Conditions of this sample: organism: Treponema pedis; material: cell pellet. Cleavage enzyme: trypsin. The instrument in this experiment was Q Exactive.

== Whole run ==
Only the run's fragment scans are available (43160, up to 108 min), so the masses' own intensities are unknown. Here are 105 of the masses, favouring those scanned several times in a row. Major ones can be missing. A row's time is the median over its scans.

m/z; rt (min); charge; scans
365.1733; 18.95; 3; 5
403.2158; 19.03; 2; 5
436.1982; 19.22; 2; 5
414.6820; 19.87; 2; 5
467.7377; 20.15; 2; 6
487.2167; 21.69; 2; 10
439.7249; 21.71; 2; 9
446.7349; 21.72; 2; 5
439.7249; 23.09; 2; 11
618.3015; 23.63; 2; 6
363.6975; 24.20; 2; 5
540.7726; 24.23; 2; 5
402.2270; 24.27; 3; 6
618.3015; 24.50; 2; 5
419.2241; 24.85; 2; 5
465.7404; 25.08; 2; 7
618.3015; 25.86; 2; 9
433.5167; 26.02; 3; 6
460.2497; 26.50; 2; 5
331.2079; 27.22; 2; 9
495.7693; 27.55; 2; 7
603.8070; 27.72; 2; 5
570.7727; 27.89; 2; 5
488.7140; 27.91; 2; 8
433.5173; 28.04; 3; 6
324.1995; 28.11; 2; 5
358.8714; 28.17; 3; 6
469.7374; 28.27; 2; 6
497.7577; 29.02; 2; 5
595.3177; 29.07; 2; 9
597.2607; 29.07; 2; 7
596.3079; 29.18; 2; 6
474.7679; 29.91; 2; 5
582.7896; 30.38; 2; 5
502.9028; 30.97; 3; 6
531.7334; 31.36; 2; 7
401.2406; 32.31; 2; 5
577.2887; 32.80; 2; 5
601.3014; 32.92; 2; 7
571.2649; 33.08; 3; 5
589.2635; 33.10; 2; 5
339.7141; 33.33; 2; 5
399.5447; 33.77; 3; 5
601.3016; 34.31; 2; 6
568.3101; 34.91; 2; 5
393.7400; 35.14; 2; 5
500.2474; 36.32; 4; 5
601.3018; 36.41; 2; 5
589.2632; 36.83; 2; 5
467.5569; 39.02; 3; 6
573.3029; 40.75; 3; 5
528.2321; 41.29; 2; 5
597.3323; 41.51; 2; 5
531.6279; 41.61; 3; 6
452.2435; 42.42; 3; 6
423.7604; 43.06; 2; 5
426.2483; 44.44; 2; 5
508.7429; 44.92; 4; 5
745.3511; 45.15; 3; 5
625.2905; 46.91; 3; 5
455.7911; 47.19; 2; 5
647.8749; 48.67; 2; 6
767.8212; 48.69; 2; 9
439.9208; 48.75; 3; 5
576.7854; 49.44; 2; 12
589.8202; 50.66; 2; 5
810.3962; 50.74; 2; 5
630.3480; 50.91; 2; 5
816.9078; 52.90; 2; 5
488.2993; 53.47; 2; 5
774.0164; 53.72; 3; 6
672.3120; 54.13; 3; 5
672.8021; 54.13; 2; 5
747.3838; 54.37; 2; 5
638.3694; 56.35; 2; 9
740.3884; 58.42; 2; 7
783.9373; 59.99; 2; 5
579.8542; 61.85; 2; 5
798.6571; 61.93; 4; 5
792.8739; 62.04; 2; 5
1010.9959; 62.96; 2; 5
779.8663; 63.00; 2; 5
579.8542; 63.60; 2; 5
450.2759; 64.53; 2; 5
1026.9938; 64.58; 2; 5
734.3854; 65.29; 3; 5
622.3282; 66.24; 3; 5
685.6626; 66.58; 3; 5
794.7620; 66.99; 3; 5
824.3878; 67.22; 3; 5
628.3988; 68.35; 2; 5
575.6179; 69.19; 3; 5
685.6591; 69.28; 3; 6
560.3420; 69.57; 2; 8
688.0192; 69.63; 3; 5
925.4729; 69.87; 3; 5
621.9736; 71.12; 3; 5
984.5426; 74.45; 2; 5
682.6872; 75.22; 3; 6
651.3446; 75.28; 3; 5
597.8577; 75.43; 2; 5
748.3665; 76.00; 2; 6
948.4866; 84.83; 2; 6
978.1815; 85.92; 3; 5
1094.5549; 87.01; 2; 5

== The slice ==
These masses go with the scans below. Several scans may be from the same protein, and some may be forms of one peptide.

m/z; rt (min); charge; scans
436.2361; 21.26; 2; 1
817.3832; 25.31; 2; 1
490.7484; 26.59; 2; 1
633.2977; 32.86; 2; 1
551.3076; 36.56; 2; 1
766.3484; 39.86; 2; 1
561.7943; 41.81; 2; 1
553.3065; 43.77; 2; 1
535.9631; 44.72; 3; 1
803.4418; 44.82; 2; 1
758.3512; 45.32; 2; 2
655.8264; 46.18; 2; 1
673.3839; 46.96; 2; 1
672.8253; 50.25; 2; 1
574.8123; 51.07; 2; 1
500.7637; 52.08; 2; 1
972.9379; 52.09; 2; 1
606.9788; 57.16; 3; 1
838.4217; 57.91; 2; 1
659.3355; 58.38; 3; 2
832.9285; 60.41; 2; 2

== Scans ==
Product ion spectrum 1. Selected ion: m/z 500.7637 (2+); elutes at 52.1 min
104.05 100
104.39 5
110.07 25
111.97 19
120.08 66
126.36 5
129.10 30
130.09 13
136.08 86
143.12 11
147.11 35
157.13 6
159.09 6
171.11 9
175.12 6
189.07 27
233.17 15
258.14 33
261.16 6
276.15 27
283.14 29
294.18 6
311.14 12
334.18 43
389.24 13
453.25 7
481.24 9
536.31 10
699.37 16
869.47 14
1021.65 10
Candidate peptides:
1. MGIYFLEK: secure
Peak annotations:
| m/z | ion |
|---|---|
| 104.05 | imm(M) |
| 120.08 | imm(F) |
| 129.10 | y1-18 |
| 130.09 | y1-17 |
| 136.08 | imm(Y) |
| 143.12 | internal-GI-28 |
| 147.11 | y1 |
| 171.11 | internal-GI |
| 189.07 | b2 |
| 233.17 | internal-FL-28 |
| 258.14 | y2-18 |
| 261.16 | internal-FL |
| 276.15 | y2 |
| 283.14 | internal-YF-28 |
| 311.14 | internal-YF |
| 334.18 | internal-GIY |
| 389.24 | y3 |
| 481.24 | internal-GIYF |
| 536.31 | y4 |
| 699.37 | y5 |
| 869.47 | y7 |

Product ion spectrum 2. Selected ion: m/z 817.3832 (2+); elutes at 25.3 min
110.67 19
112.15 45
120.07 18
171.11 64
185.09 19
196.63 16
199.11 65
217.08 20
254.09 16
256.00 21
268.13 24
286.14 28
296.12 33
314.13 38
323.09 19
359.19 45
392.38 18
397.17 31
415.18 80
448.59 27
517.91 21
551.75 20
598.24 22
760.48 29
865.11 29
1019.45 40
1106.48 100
Candidate peptides:
1. TPSEISTETASGNPDK: probable
Peak annotations:
| m/z | ion |
|---|---|
| 171.11 | a2 |
| 185.09 | internal-PS |
| 199.11 | b2 |
| 217.08 | internal-SE |
| 268.13 | b3-18 |
| 286.14 | b3 |
| 296.12 | internal-PSE-18 |
| 314.13 | internal-PSE |
| 359.19 | y3 |
| 397.17 | b4-18 |
| 415.18 | b4 |
| 1019.45 | y10 |

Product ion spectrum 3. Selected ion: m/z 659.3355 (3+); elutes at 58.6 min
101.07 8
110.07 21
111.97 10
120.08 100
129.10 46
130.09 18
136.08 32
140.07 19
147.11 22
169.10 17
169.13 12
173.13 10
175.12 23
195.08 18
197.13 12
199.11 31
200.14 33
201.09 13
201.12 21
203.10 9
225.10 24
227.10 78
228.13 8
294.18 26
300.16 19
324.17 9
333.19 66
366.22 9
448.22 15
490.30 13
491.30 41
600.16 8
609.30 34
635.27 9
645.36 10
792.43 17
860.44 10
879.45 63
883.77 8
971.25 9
Candidate peptides:
1. HSVIGDFNQVSFEEVLR: probable
Peak annotations:
| m/z | ion |
|---|---|
| 101.07 | imm(Q) |
| 110.07 | imm(H) |
| 120.08 | imm(F) |
| 175.12 | y1 |
| 225.10 | b2 |
| 324.17 | b3 |
| 609.30 | b6 |
| 645.36 | y5 |
| 792.43 | y6 |
| 879.45 | y7 |

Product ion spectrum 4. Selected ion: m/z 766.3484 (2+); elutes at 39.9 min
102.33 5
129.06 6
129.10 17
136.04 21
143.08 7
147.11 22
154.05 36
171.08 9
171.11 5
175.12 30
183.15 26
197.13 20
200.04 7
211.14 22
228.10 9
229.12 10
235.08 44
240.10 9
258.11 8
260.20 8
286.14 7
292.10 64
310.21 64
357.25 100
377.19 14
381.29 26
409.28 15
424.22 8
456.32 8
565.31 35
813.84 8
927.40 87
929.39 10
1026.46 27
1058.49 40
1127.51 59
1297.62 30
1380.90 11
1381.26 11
Candidate peptides:
1. SM[Oxidation]GLTVSC[Carbamidomethyl]DLNYR: secure
Peak annotations:
| m/z | ion |
|---|---|
| 171.08 | b2-64 |
| 175.12 | y1 |
| 228.10 | b3-64 |
| 235.08 | b2 |
| 292.10 | b3 |
| 565.31 | y4 |
| 927.40 | y7 |
| 1026.46 | y8 |
| 1127.51 | y9 |
| 1297.62 | y11 |

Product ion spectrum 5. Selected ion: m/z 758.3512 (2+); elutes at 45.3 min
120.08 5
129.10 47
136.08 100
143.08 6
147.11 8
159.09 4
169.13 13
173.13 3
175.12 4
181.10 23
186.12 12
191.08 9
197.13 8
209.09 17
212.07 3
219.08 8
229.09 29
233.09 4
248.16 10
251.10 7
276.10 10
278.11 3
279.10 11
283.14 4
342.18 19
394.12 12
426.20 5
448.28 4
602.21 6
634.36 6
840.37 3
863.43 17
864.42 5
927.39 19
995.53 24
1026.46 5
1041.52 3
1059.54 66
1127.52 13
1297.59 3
Relative to scan 4, this peptide measures about 15.99 Da lighter. The peaks in common include scan 4's y1, y7, y8 and y9. Moved by the same mass: that scan's b2 to 219.08, b3 to 276.10.
Candidate peptides:
1. SMGLTVSC[Carbamidomethyl]DLNYR: secure
Peak annotations:
| m/z | ion |
|---|---|
| 136.08 | imm(Y) |
| 175.12 | y1 |
| 191.08 | a2 |
| 219.08 | b2 |
| 276.10 | b3 |
| 840.37 | y6 |
| 927.39 | y7 |
| 1026.46 | y8 |
| 1127.52 | y9 |

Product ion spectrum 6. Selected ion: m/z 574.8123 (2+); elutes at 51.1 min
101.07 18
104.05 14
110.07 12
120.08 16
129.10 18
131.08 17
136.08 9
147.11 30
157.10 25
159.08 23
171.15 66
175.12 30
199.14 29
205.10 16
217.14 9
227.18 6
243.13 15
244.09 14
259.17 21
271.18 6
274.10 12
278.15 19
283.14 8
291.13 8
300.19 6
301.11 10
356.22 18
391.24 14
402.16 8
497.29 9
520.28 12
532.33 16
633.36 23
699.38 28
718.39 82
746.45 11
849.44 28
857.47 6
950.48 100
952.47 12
Candidate peptides:
1. VVTMGELMLR: secure
Peak annotations:
| m/z | ion |
|---|---|
| 104.05 | imm(M) |
| 171.15 | a2 |
| 175.12 | y1 |
| 199.14 | b2 |
| 243.13 | internal-EL |
| 271.18 | y2-17 |
| 300.19 | b3 |
| 532.33 | y4 |
| 718.39 | y6 |
| 849.44 | y7 |
| 950.48 | y8 |
Looks chimeric with: TGDQILELMK (2+), giving y1 147.11, b2 159.08, b3 274.10, y2 278.15, y3 391.24, b4 402.16, y4 520.28, y5 633.36, y6 746.45

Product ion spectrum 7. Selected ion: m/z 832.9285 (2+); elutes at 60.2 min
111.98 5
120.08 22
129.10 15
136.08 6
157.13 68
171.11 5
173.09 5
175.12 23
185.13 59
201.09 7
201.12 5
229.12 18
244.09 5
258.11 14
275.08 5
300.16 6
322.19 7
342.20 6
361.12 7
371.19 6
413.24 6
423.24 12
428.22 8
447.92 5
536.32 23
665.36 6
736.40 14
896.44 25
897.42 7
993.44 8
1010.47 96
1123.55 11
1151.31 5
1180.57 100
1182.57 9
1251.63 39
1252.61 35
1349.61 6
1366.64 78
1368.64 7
Candidate peptides:
1. ALLDAGLNC[Carbamidomethyl]AEITFR picked at isotope +1: secure
Peak annotations:
| m/z | ion |
|---|---|
| 120.08 | imm(F) |
| 157.13 | a2 |
| 171.11 | internal-GL |
| 173.09 | internal-AE-28 |
| 175.12 | y1 |
| 185.13 | b2 |
| 201.09 | internal-AE |
| 201.12 | internal-LD-28 |
| 229.12 | internal-LD |
| 244.09 | internal-DAG |
| 275.08 | internal-NC[Carbamidomethyl] |
| 300.16 | internal-LDA |
| 322.19 | y2 |
| 342.20 | internal-LLD |
| 361.12 | internal-C[Carbamidomethyl]AE |
| 413.24 | b4 |
| 423.24 | y3 |
| 536.32 | y4 |
| 665.36 | y5 |
| 736.40 | y6 |
| 896.44 | y7 |
| 993.44 | y8-17 |
| 1010.47 | y8 |
| 1123.55 | y9 |
| 1180.57 | y10 |
| 1251.63 | y11 |
| 1349.61 | y12-17 |
| 1366.64 | y12 |

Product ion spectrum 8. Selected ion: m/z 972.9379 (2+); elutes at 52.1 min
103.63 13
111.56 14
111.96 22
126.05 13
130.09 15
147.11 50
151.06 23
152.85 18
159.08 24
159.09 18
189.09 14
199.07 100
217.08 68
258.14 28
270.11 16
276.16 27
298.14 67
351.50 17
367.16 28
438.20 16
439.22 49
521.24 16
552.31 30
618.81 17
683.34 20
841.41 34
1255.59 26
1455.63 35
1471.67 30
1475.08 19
Candidate peptides:
1. ESVSASENNWSAMLYEK: secure
Peak annotations:
| m/z | ion |
|---|---|
| 130.09 | y1-17 |
| 147.11 | y1 |
| 159.08 | internal-SA |
| 159.09 | imm(W) |
| 189.09 | a2 |
| 199.07 | b2-18 |
| 217.08 | b2 |
| 258.14 | y2-18 |
| 276.16 | y2 |
| 298.14 | b3-18 |
| 439.22 | y3 |
| 552.31 | y4 |
| 683.34 | y5 |
| 841.41 | y7 |
| 1255.59 | y10 |
| 1471.67 | y12 |

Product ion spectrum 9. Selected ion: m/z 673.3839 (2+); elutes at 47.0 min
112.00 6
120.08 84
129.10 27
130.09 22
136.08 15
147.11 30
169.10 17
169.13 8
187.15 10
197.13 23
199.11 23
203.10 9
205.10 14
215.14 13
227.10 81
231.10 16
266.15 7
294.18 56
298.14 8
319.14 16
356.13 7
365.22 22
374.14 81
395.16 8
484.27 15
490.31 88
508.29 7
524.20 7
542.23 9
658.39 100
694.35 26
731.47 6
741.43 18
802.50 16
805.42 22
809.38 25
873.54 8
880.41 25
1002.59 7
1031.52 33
Candidate peptides:
1. ITEEAASALLTVK: probable
Peak annotations:
| m/z | ion |
|---|---|
| 129.10 | y1-18 |
| 130.09 | y1-17 |
| 147.11 | y1 |
| 187.15 | a2 |
| 197.13 | b2-18 |
| 215.14 | b2 |
| 731.47 | y7 |
| 802.50 | y8 |
| 873.54 | y9 |
| 1002.59 | y10 |

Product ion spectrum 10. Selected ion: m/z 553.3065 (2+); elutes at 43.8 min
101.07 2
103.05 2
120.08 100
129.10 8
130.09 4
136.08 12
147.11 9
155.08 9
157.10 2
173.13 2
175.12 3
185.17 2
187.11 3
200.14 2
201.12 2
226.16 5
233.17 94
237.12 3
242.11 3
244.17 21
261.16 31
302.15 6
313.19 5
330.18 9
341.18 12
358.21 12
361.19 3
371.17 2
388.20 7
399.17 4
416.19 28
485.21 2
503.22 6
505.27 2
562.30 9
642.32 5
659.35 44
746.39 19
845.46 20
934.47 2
Candidate peptides:
1. FIVSPGFNPK: secure
Peak annotations:
| m/z | ion |
|---|---|
| 120.08 | imm(F) |
| 129.10 | y1-18 |
| 130.09 | y1-17 |
| 147.11 | y1 |
| 155.08 | internal-PG |
| 187.11 | internal-VS |
| 226.16 | y2-18 |
| 233.17 | a2 |
| 242.11 | internal-SPG |
| 244.17 | y2 |
| 261.16 | b2 |
| 302.15 | internal-PGF |
| 330.18 | y6(2+) |
| 341.18 | y3-17 |
| 358.21 | y3 |
| 416.19 | internal-PGFN |
| 505.27 | y4 |
| 562.30 | y5 |
| 642.32 | y6-17 |
| 659.35 | y6 |
| 746.39 | y7 |
| 845.46 | y8 |

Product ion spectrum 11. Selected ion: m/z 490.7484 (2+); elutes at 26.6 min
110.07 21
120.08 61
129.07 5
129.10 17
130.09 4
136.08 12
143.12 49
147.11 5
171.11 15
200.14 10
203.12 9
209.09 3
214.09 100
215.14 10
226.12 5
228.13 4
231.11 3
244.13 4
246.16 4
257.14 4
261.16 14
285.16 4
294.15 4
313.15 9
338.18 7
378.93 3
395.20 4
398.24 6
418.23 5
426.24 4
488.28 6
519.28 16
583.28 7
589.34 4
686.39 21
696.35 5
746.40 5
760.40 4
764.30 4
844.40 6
Candidate peptides:
1. FM[Oxidation]PTGGINK: probable
Peak annotations:
| m/z | ion |
|---|---|
| 120.08 | imm(F) |
| 129.10 | y1-18 |
| 130.09 | y1-17 |
| 147.11 | y1 |
| 228.13 | internal-GGI |
| 231.11 | b2-64 |
| 244.13 | y2-17 |
| 261.16 | y2 |
| 313.15 | internal-PTGG |
| 426.24 | internal-PTGGI |
| 488.28 | y5 |
| 589.34 | y6 |
| 686.39 | y7 |

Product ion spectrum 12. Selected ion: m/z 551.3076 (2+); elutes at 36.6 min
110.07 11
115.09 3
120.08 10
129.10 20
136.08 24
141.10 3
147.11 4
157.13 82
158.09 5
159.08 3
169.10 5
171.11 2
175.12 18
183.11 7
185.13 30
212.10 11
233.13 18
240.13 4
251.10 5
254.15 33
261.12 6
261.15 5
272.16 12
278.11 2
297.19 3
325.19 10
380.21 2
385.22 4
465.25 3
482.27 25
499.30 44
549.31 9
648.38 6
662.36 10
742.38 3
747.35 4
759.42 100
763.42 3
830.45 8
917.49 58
Candidate peptides:
1. AISAPYPNIR: secure
Peak annotations:
| m/z | ion |
|---|---|
| 136.08 | imm(Y) |
| 141.10 | internal-AP-28 |
| 157.13 | a2 |
| 158.09 | y1-17 |
| 159.08 | internal-SA |
| 169.10 | internal-AP |
| 175.12 | y1 |
| 185.13 | b2 |
| 212.10 | internal-PN |
| 233.13 | internal-PY-28 |
| 254.15 | b3-18 |
| 261.12 | internal-PY |
| 272.16 | b3 |
| 325.19 | b4-18 |
| 380.21 | y6(2+) |
| 385.22 | y3-17 |
| 482.27 | y4-17 |
| 499.30 | y4 |
| 662.36 | y5 |
| 742.38 | y6-17 |
| 759.42 | y6 |
| 830.45 | y7 |
| 917.49 | y8 |

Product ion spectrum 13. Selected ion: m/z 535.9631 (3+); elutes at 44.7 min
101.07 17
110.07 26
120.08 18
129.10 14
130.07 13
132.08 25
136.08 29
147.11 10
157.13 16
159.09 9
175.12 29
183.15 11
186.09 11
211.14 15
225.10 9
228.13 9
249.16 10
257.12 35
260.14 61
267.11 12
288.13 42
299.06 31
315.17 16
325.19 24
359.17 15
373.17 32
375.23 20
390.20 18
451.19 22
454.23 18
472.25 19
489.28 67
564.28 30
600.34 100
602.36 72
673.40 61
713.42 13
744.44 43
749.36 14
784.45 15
Candidate peptides:
1. LPSHEIGQAALNSLR: secure
Peak annotations:
| m/z | ion |
|---|---|
| 101.07 | imm(Q) |
| 110.07 | imm(H) |
| 175.12 | y1 |
| 183.15 | a2 |
| 211.14 | b2 |
| 257.12 | internal-GQA |
| 315.17 | internal-LNS |
| 375.23 | y3 |
| 451.19 | internal-PSHE |
| 472.25 | y4-17 |
| 489.28 | y4 |
| 564.28 | b5 |
| 602.36 | y5 |
| 673.40 | y6 |
| 744.44 | y7 |

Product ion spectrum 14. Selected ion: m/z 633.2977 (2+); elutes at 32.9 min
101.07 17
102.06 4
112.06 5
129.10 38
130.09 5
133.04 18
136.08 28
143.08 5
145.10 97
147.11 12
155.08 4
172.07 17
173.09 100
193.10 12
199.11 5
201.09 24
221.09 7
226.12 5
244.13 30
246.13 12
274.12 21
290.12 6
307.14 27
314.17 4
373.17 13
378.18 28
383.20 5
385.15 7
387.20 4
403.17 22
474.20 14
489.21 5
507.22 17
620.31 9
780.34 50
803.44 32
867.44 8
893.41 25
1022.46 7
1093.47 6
Candidate peptides:
1. TAAEIC[Carbamidomethyl]LEAC[Carbamidomethyl]K: secure
Peak annotations:
| m/z | ion |
|---|---|
| 102.06 | imm(E) |
| 129.10 | y1-18 |
| 130.09 | y1-17 |
| 133.04 | imm(C(cam)) |
| 143.08 | internal-AA |
| 145.10 | a2 |
| 147.11 | y1 |
| 155.08 | b2-18 |
| 173.09 | b2 |
| 201.09 | internal-AE |
| 226.12 | b3-18 |
| 244.13 | b3 |
| 246.13 | internal-IC[Carbamidomethyl]-28 |
| 274.12 | internal-IC[Carbamidomethyl] |
| 290.12 | y2-17 |
| 307.14 | y2 |
| 314.17 | internal-AEI |
| 373.17 | b4 |
| 378.18 | y3 |
| 385.15 | internal-EIC[Carbamidomethyl]-18 |
| 403.17 | internal-EIC[Carbamidomethyl] |
| 474.20 | internal-AEIC[Carbamidomethyl] |
| 489.21 | y4-18 |
| 507.22 | y4 |
| 620.31 | y5 |
| 780.34 | y6 |
| 1022.46 | y8 |

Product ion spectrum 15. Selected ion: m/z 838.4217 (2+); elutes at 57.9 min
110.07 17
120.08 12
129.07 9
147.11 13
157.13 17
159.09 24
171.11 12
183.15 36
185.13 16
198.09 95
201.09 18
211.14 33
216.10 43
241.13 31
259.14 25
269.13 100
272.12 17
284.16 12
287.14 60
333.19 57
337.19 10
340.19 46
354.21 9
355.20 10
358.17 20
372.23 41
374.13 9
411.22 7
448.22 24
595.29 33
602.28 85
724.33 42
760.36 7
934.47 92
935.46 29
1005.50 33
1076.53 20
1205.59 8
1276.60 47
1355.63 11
Candidate peptides:
1. AGSAIAEAAPIEFDWK: secure
Peak annotations:
| m/z | ion |
|---|---|
| 120.08 | imm(F) |
| 129.07 | b2 |
| 147.11 | y1 |
| 157.13 | internal-AI-28 |
| 159.09 | imm(W) |
| 183.15 | internal-PI-28 |
| 185.13 | internal-AI |
| 198.09 | b3-18 |
| 201.09 | internal-AE |
| 211.14 | internal-PI |
| 216.10 | b3 |
| 259.14 | a4 |
| 269.13 | b4-18 |
| 272.12 | internal-AEA |
| 287.14 | b4 |
| 333.19 | y2 |
| 340.19 | internal-PIE |
| 411.22 | internal-APIE |
| 448.22 | y3 |
| 595.29 | y4 |
| 602.28 | internal-PIEFD |
| 724.33 | y5 |
| 934.47 | y7 |
| 1205.59 | y10 |

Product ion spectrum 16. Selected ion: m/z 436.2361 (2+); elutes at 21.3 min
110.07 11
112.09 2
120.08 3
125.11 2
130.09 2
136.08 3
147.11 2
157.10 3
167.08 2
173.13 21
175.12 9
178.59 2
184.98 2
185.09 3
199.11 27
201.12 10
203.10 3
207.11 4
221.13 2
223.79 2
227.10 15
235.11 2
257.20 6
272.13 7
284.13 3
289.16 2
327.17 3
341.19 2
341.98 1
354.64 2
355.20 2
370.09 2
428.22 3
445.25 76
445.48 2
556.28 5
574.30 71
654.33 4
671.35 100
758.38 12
Candidate peptides:
1. LSPEGVNR: secure
Peak annotations:
| m/z | ion |
|---|---|
| 112.09 | imm(R-17) |
| 157.10 | internal-GV |
| 167.08 | internal-SP-18 |
| 173.13 | a2 |
| 175.12 | y1 |
| 185.09 | internal-SP |
| 199.11 | internal-PE-28 |
| 201.12 | b2 |
| 227.10 | internal-PE |
| 272.13 | y2-17 |
| 284.13 | internal-PEG |
| 289.16 | y2 |
| 327.17 | y6-18(2+) |
| 428.22 | y4-17 |
| 445.25 | y4 |
| 556.28 | y5-18 |
| 574.30 | y5 |
| 654.33 | y6-17 |
| 671.35 | y6 |
| 758.38 | y7 |

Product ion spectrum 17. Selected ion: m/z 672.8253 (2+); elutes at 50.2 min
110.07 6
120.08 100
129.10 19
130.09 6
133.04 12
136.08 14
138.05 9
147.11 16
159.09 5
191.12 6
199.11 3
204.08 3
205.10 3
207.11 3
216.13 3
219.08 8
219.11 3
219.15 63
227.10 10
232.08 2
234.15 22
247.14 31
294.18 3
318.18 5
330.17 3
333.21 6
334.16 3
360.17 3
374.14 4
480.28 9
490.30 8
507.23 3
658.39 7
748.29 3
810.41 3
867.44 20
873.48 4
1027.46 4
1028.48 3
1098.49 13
Candidate peptides:
1. VFAC[Carbamidomethyl]GGSWFVSK: secure
Peak annotations:
| m/z | ion |
|---|---|
| 120.08 | imm(F) |
| 129.10 | y1-18 |
| 130.09 | y1-17 |
| 133.04 | imm(C(cam)) |
| 147.11 | y1 |
| 159.09 | imm(W) |
| 191.12 | internal-FA-28 |
| 204.08 | internal-AC[Carbamidomethyl]-28 |
| 216.13 | y2-18 |
| 219.11 | internal-FA |
| 219.15 | a2 |
| 232.08 | internal-AC[Carbamidomethyl] |
| 234.15 | y2 |
| 247.14 | b2 |
| 318.18 | b3 |
| 333.21 | y3 |
| 334.16 | internal-WF |
| 480.28 | y4 |
| 810.41 | y7 |
| 867.44 | y8 |
| 1027.46 | y9 |
| 1098.49 | y10 |

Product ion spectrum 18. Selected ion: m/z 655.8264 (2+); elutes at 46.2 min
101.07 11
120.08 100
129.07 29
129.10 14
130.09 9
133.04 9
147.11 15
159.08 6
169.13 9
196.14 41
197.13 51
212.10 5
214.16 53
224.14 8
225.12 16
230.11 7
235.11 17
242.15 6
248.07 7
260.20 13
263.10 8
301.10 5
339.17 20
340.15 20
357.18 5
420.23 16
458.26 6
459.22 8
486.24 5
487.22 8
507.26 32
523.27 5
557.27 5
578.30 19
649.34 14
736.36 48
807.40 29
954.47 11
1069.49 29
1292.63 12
Candidate peptides:
1. QIDFASAASC[Carbamidomethyl]LK: secure
Peak annotations:
| m/z | ion |
|---|---|
| 101.07 | a1 |
| 120.08 | imm(F) |
| 129.10 | y1-18 |
| 130.09 | y1-17 |
| 133.04 | imm(C(cam)) |
| 147.11 | y1 |
| 159.08 | internal-AS |
| 212.10 | internal-ASA-18 |
| 214.16 | a2 |
| 224.14 | b2-18 |
| 225.12 | b2-17 |
| 230.11 | internal-ASA |
| 235.11 | internal-DF-28 |
| 242.15 | b2 |
| 248.07 | internal-SC[Carbamidomethyl] |
| 260.20 | y2 |
| 263.10 | internal-DF |
| 339.17 | b3-18 |
| 340.15 | b3-17 |
| 357.18 | b3 |
| 420.23 | y3 |
| 486.24 | b4-18 |
| 487.22 | b4-17 |
| 507.26 | y4 |
| 557.27 | b5-18 |
| 578.30 | y5 |
| 649.34 | y6 |
| 736.36 | y7 |
| 807.40 | y8 |
| 954.47 | y9 |
| 1069.49 | y10 |

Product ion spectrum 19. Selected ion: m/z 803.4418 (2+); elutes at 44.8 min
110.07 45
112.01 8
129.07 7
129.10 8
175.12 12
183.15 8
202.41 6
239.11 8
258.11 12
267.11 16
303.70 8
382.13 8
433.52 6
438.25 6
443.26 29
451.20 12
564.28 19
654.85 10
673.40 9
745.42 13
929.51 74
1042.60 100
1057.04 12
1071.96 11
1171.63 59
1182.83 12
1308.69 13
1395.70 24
The same neutral mass as scan 13, at another charge and at about the same time. The peaks in common include that scan's b5, y1 and y6.
Candidate peptides:
1. LPSHEIGQAALNSLR: probable
Peak annotations:
| m/z | ion |
|---|---|
| 110.07 | imm(H) |
| 175.12 | y1 |
| 183.15 | a2 |
| 239.11 | internal-HE-28 |
| 267.11 | internal-HE |
| 451.20 | internal-PSHE |
| 564.28 | b5 |
| 654.85 | y12(2+) |
| 673.40 | y6 |
| 929.51 | y9 |
| 1042.60 | y10 |
| 1171.63 | y11 |
| 1308.69 | y12 |

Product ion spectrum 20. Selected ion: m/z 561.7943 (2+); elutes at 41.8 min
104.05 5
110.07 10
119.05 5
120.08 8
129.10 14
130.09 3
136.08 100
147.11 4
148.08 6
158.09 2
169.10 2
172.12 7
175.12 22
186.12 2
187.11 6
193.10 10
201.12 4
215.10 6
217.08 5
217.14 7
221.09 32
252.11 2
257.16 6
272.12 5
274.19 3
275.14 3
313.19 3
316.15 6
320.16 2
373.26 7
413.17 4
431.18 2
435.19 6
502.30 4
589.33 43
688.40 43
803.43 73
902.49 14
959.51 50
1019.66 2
Candidate peptides:
1. YGVDVSEVVR: secure
Peak annotations:
| m/z | ion |
|---|---|
| 136.08 | imm(Y) |
| 158.09 | y1-17 |
| 169.10 | internal-VS-18 |
| 175.12 | y1 |
| 187.11 | internal-VS |
| 193.10 | a2 |
| 215.10 | internal-VD |
| 217.08 | internal-SE |
| 221.09 | b2 |
| 257.16 | y2-17 |
| 272.12 | internal-GVD |
| 274.19 | y2 |
| 316.15 | internal-VSE |
| 320.16 | b3 |
| 373.26 | y3 |
| 431.18 | internal-DVSE |
| 435.19 | b4 |
| 502.30 | y4 |
| 589.33 | y5 |
| 688.40 | y6 |
| 803.43 | y7 |
| 902.49 | y8 |
| 959.51 | y9 |

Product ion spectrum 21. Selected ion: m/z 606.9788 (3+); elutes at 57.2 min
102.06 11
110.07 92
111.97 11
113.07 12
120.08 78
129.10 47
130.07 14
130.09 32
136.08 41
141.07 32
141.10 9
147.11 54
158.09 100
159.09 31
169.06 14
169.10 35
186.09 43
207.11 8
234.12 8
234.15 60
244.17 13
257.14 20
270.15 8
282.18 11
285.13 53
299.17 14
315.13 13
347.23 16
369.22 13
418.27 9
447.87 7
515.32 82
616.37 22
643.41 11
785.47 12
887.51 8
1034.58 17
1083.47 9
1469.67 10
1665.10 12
Candidate peptides:
1. NAEWFHFTGITPALSK: secure
Peak annotations:
| m/z | ion |
|---|---|
| 102.06 | imm(E) |
| 110.07 | imm(H) |
| 120.08 | imm(F) |
| 129.10 | y1-18 |
| 130.09 | y1-17 |
| 141.10 | internal-PA-28 |
| 147.11 | y1 |
| 158.09 | a2 |
| 159.09 | imm(W) |
| 169.06 | b2-17 |
| 169.10 | internal-PA |
| 186.09 | b2 |
| 234.15 | y2 |
| 257.14 | internal-FH-28 |
| 270.15 | internal-TPA |
| 282.18 | internal-PAL |
| 285.13 | internal-FH |
| 315.13 | b3 |
| 347.23 | y3 |
| 369.22 | internal-GITP |
| 418.27 | y4 |
| 515.32 | y5 |
| 616.37 | y6 |
| 887.51 | y9 |

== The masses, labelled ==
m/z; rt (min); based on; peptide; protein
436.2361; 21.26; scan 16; LSPEGVNR; 2-dehydro-3-deoxy-phosphogluconate aldolase (S5ZKA0)
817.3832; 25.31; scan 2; TPSEISTETASGNPDK; 2-dehydro-3-deoxy-phosphogluconate aldolase (S5ZKA0)
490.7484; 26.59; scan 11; FM[Oxidation]PTGGINK; 2-dehydro-3-deoxy-phosphogluconate aldolase (S5ZKA0)
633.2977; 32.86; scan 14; TAAEIC[Carbamidomethyl]LEAC[Carbamidomethyl]K; 2-dehydro-3-deoxy-phosphogluconate aldolase (S5ZKA0)
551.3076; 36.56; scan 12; AISAPYPNIR; 2-dehydro-3-deoxy-phosphogluconate aldolase (S5ZKA0)
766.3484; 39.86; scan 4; SM[Oxidation]GLTVSC[Carbamidomethyl]DLNYR; 2-dehydro-3-deoxy-phosphogluconate aldolase (S5ZKA0)
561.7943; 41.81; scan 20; YGVDVSEVVR; 2-dehydro-3-deoxy-phosphogluconate aldolase (S5ZKA0)
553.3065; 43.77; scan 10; FIVSPGFNPK; 2-dehydro-3-deoxy-phosphogluconate aldolase (S5ZKA0)
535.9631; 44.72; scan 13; LPSHEIGQAALNSLR; 2-dehydro-3-deoxy-phosphogluconate aldolase (S5ZKA0)
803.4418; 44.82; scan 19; LPSHEIGQAALNSLR; 2-dehydro-3-deoxy-phosphogluconate aldolase (S5ZKA0)
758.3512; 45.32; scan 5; SMGLTVSC[Carbamidomethyl]DLNYR; 2-dehydro-3-deoxy-phosphogluconate aldolase (S5ZKA0)
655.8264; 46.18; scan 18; QIDFASAASC[Carbamidomethyl]LK; 2-dehydro-3-deoxy-phosphogluconate aldolase (S5ZKA0)
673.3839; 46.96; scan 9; ITEEAASALLTVK; 2-dehydro-3-deoxy-phosphogluconate aldolase (S5ZKA0)
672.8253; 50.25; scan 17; VFAC[Carbamidomethyl]GGSWFVSK; 2-dehydro-3-deoxy-phosphogluconate aldolase (S5ZKA0)
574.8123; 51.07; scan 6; VVTMGELMLR; 2-dehydro-3-deoxy-phosphogluconate aldolase (S5ZKA0)
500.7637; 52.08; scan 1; MGIYFLEK; 2-dehydro-3-deoxy-phosphogluconate aldolase (S5ZKA0)
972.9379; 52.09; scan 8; ESVSASENNWSAMLYEK; 2-dehydro-3-deoxy-phosphogluconate aldolase (S5ZKA0)
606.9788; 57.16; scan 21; NAEWFHFTGITPALSK; 2-dehydro-3-deoxy-phosphogluconate aldolase (S5ZKA0)
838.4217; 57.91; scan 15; AGSAIAEAAPIEFDWK; 2-dehydro-3-deoxy-phosphogluconate aldolase (S5ZKA0)
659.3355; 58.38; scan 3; HSVIGDFNQVSFEEVLR; 2-dehydro-3-deoxy-phosphogluconate aldolase (S5ZKA0)
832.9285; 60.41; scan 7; ALLDAGLNC[Carbamidomethyl]AEITFR picked at isotope +1; 2-dehydro-3-deoxy-phosphogluconate aldolase (S5ZKA0)

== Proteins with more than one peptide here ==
- Scans 1, 2, 3, 4, 5, 6, 7, 8, 9, 10, 11, 12, 13, 14, 15, 16, 17, 18, 19, 20 and 21: 19 peptides of 2-dehydro-3-deoxy-phosphogluconate aldolase (TPE_0516, S5ZKA0, Treponema pedis). These scans cover residues 31-45, 86-95, 144-162, 174-185, 196-208, 229-244, 262-279, 314-328, 330-339, 344-351, 365-380, 385-411, 415-427, 502-518 and 558-586 of its 598 residues.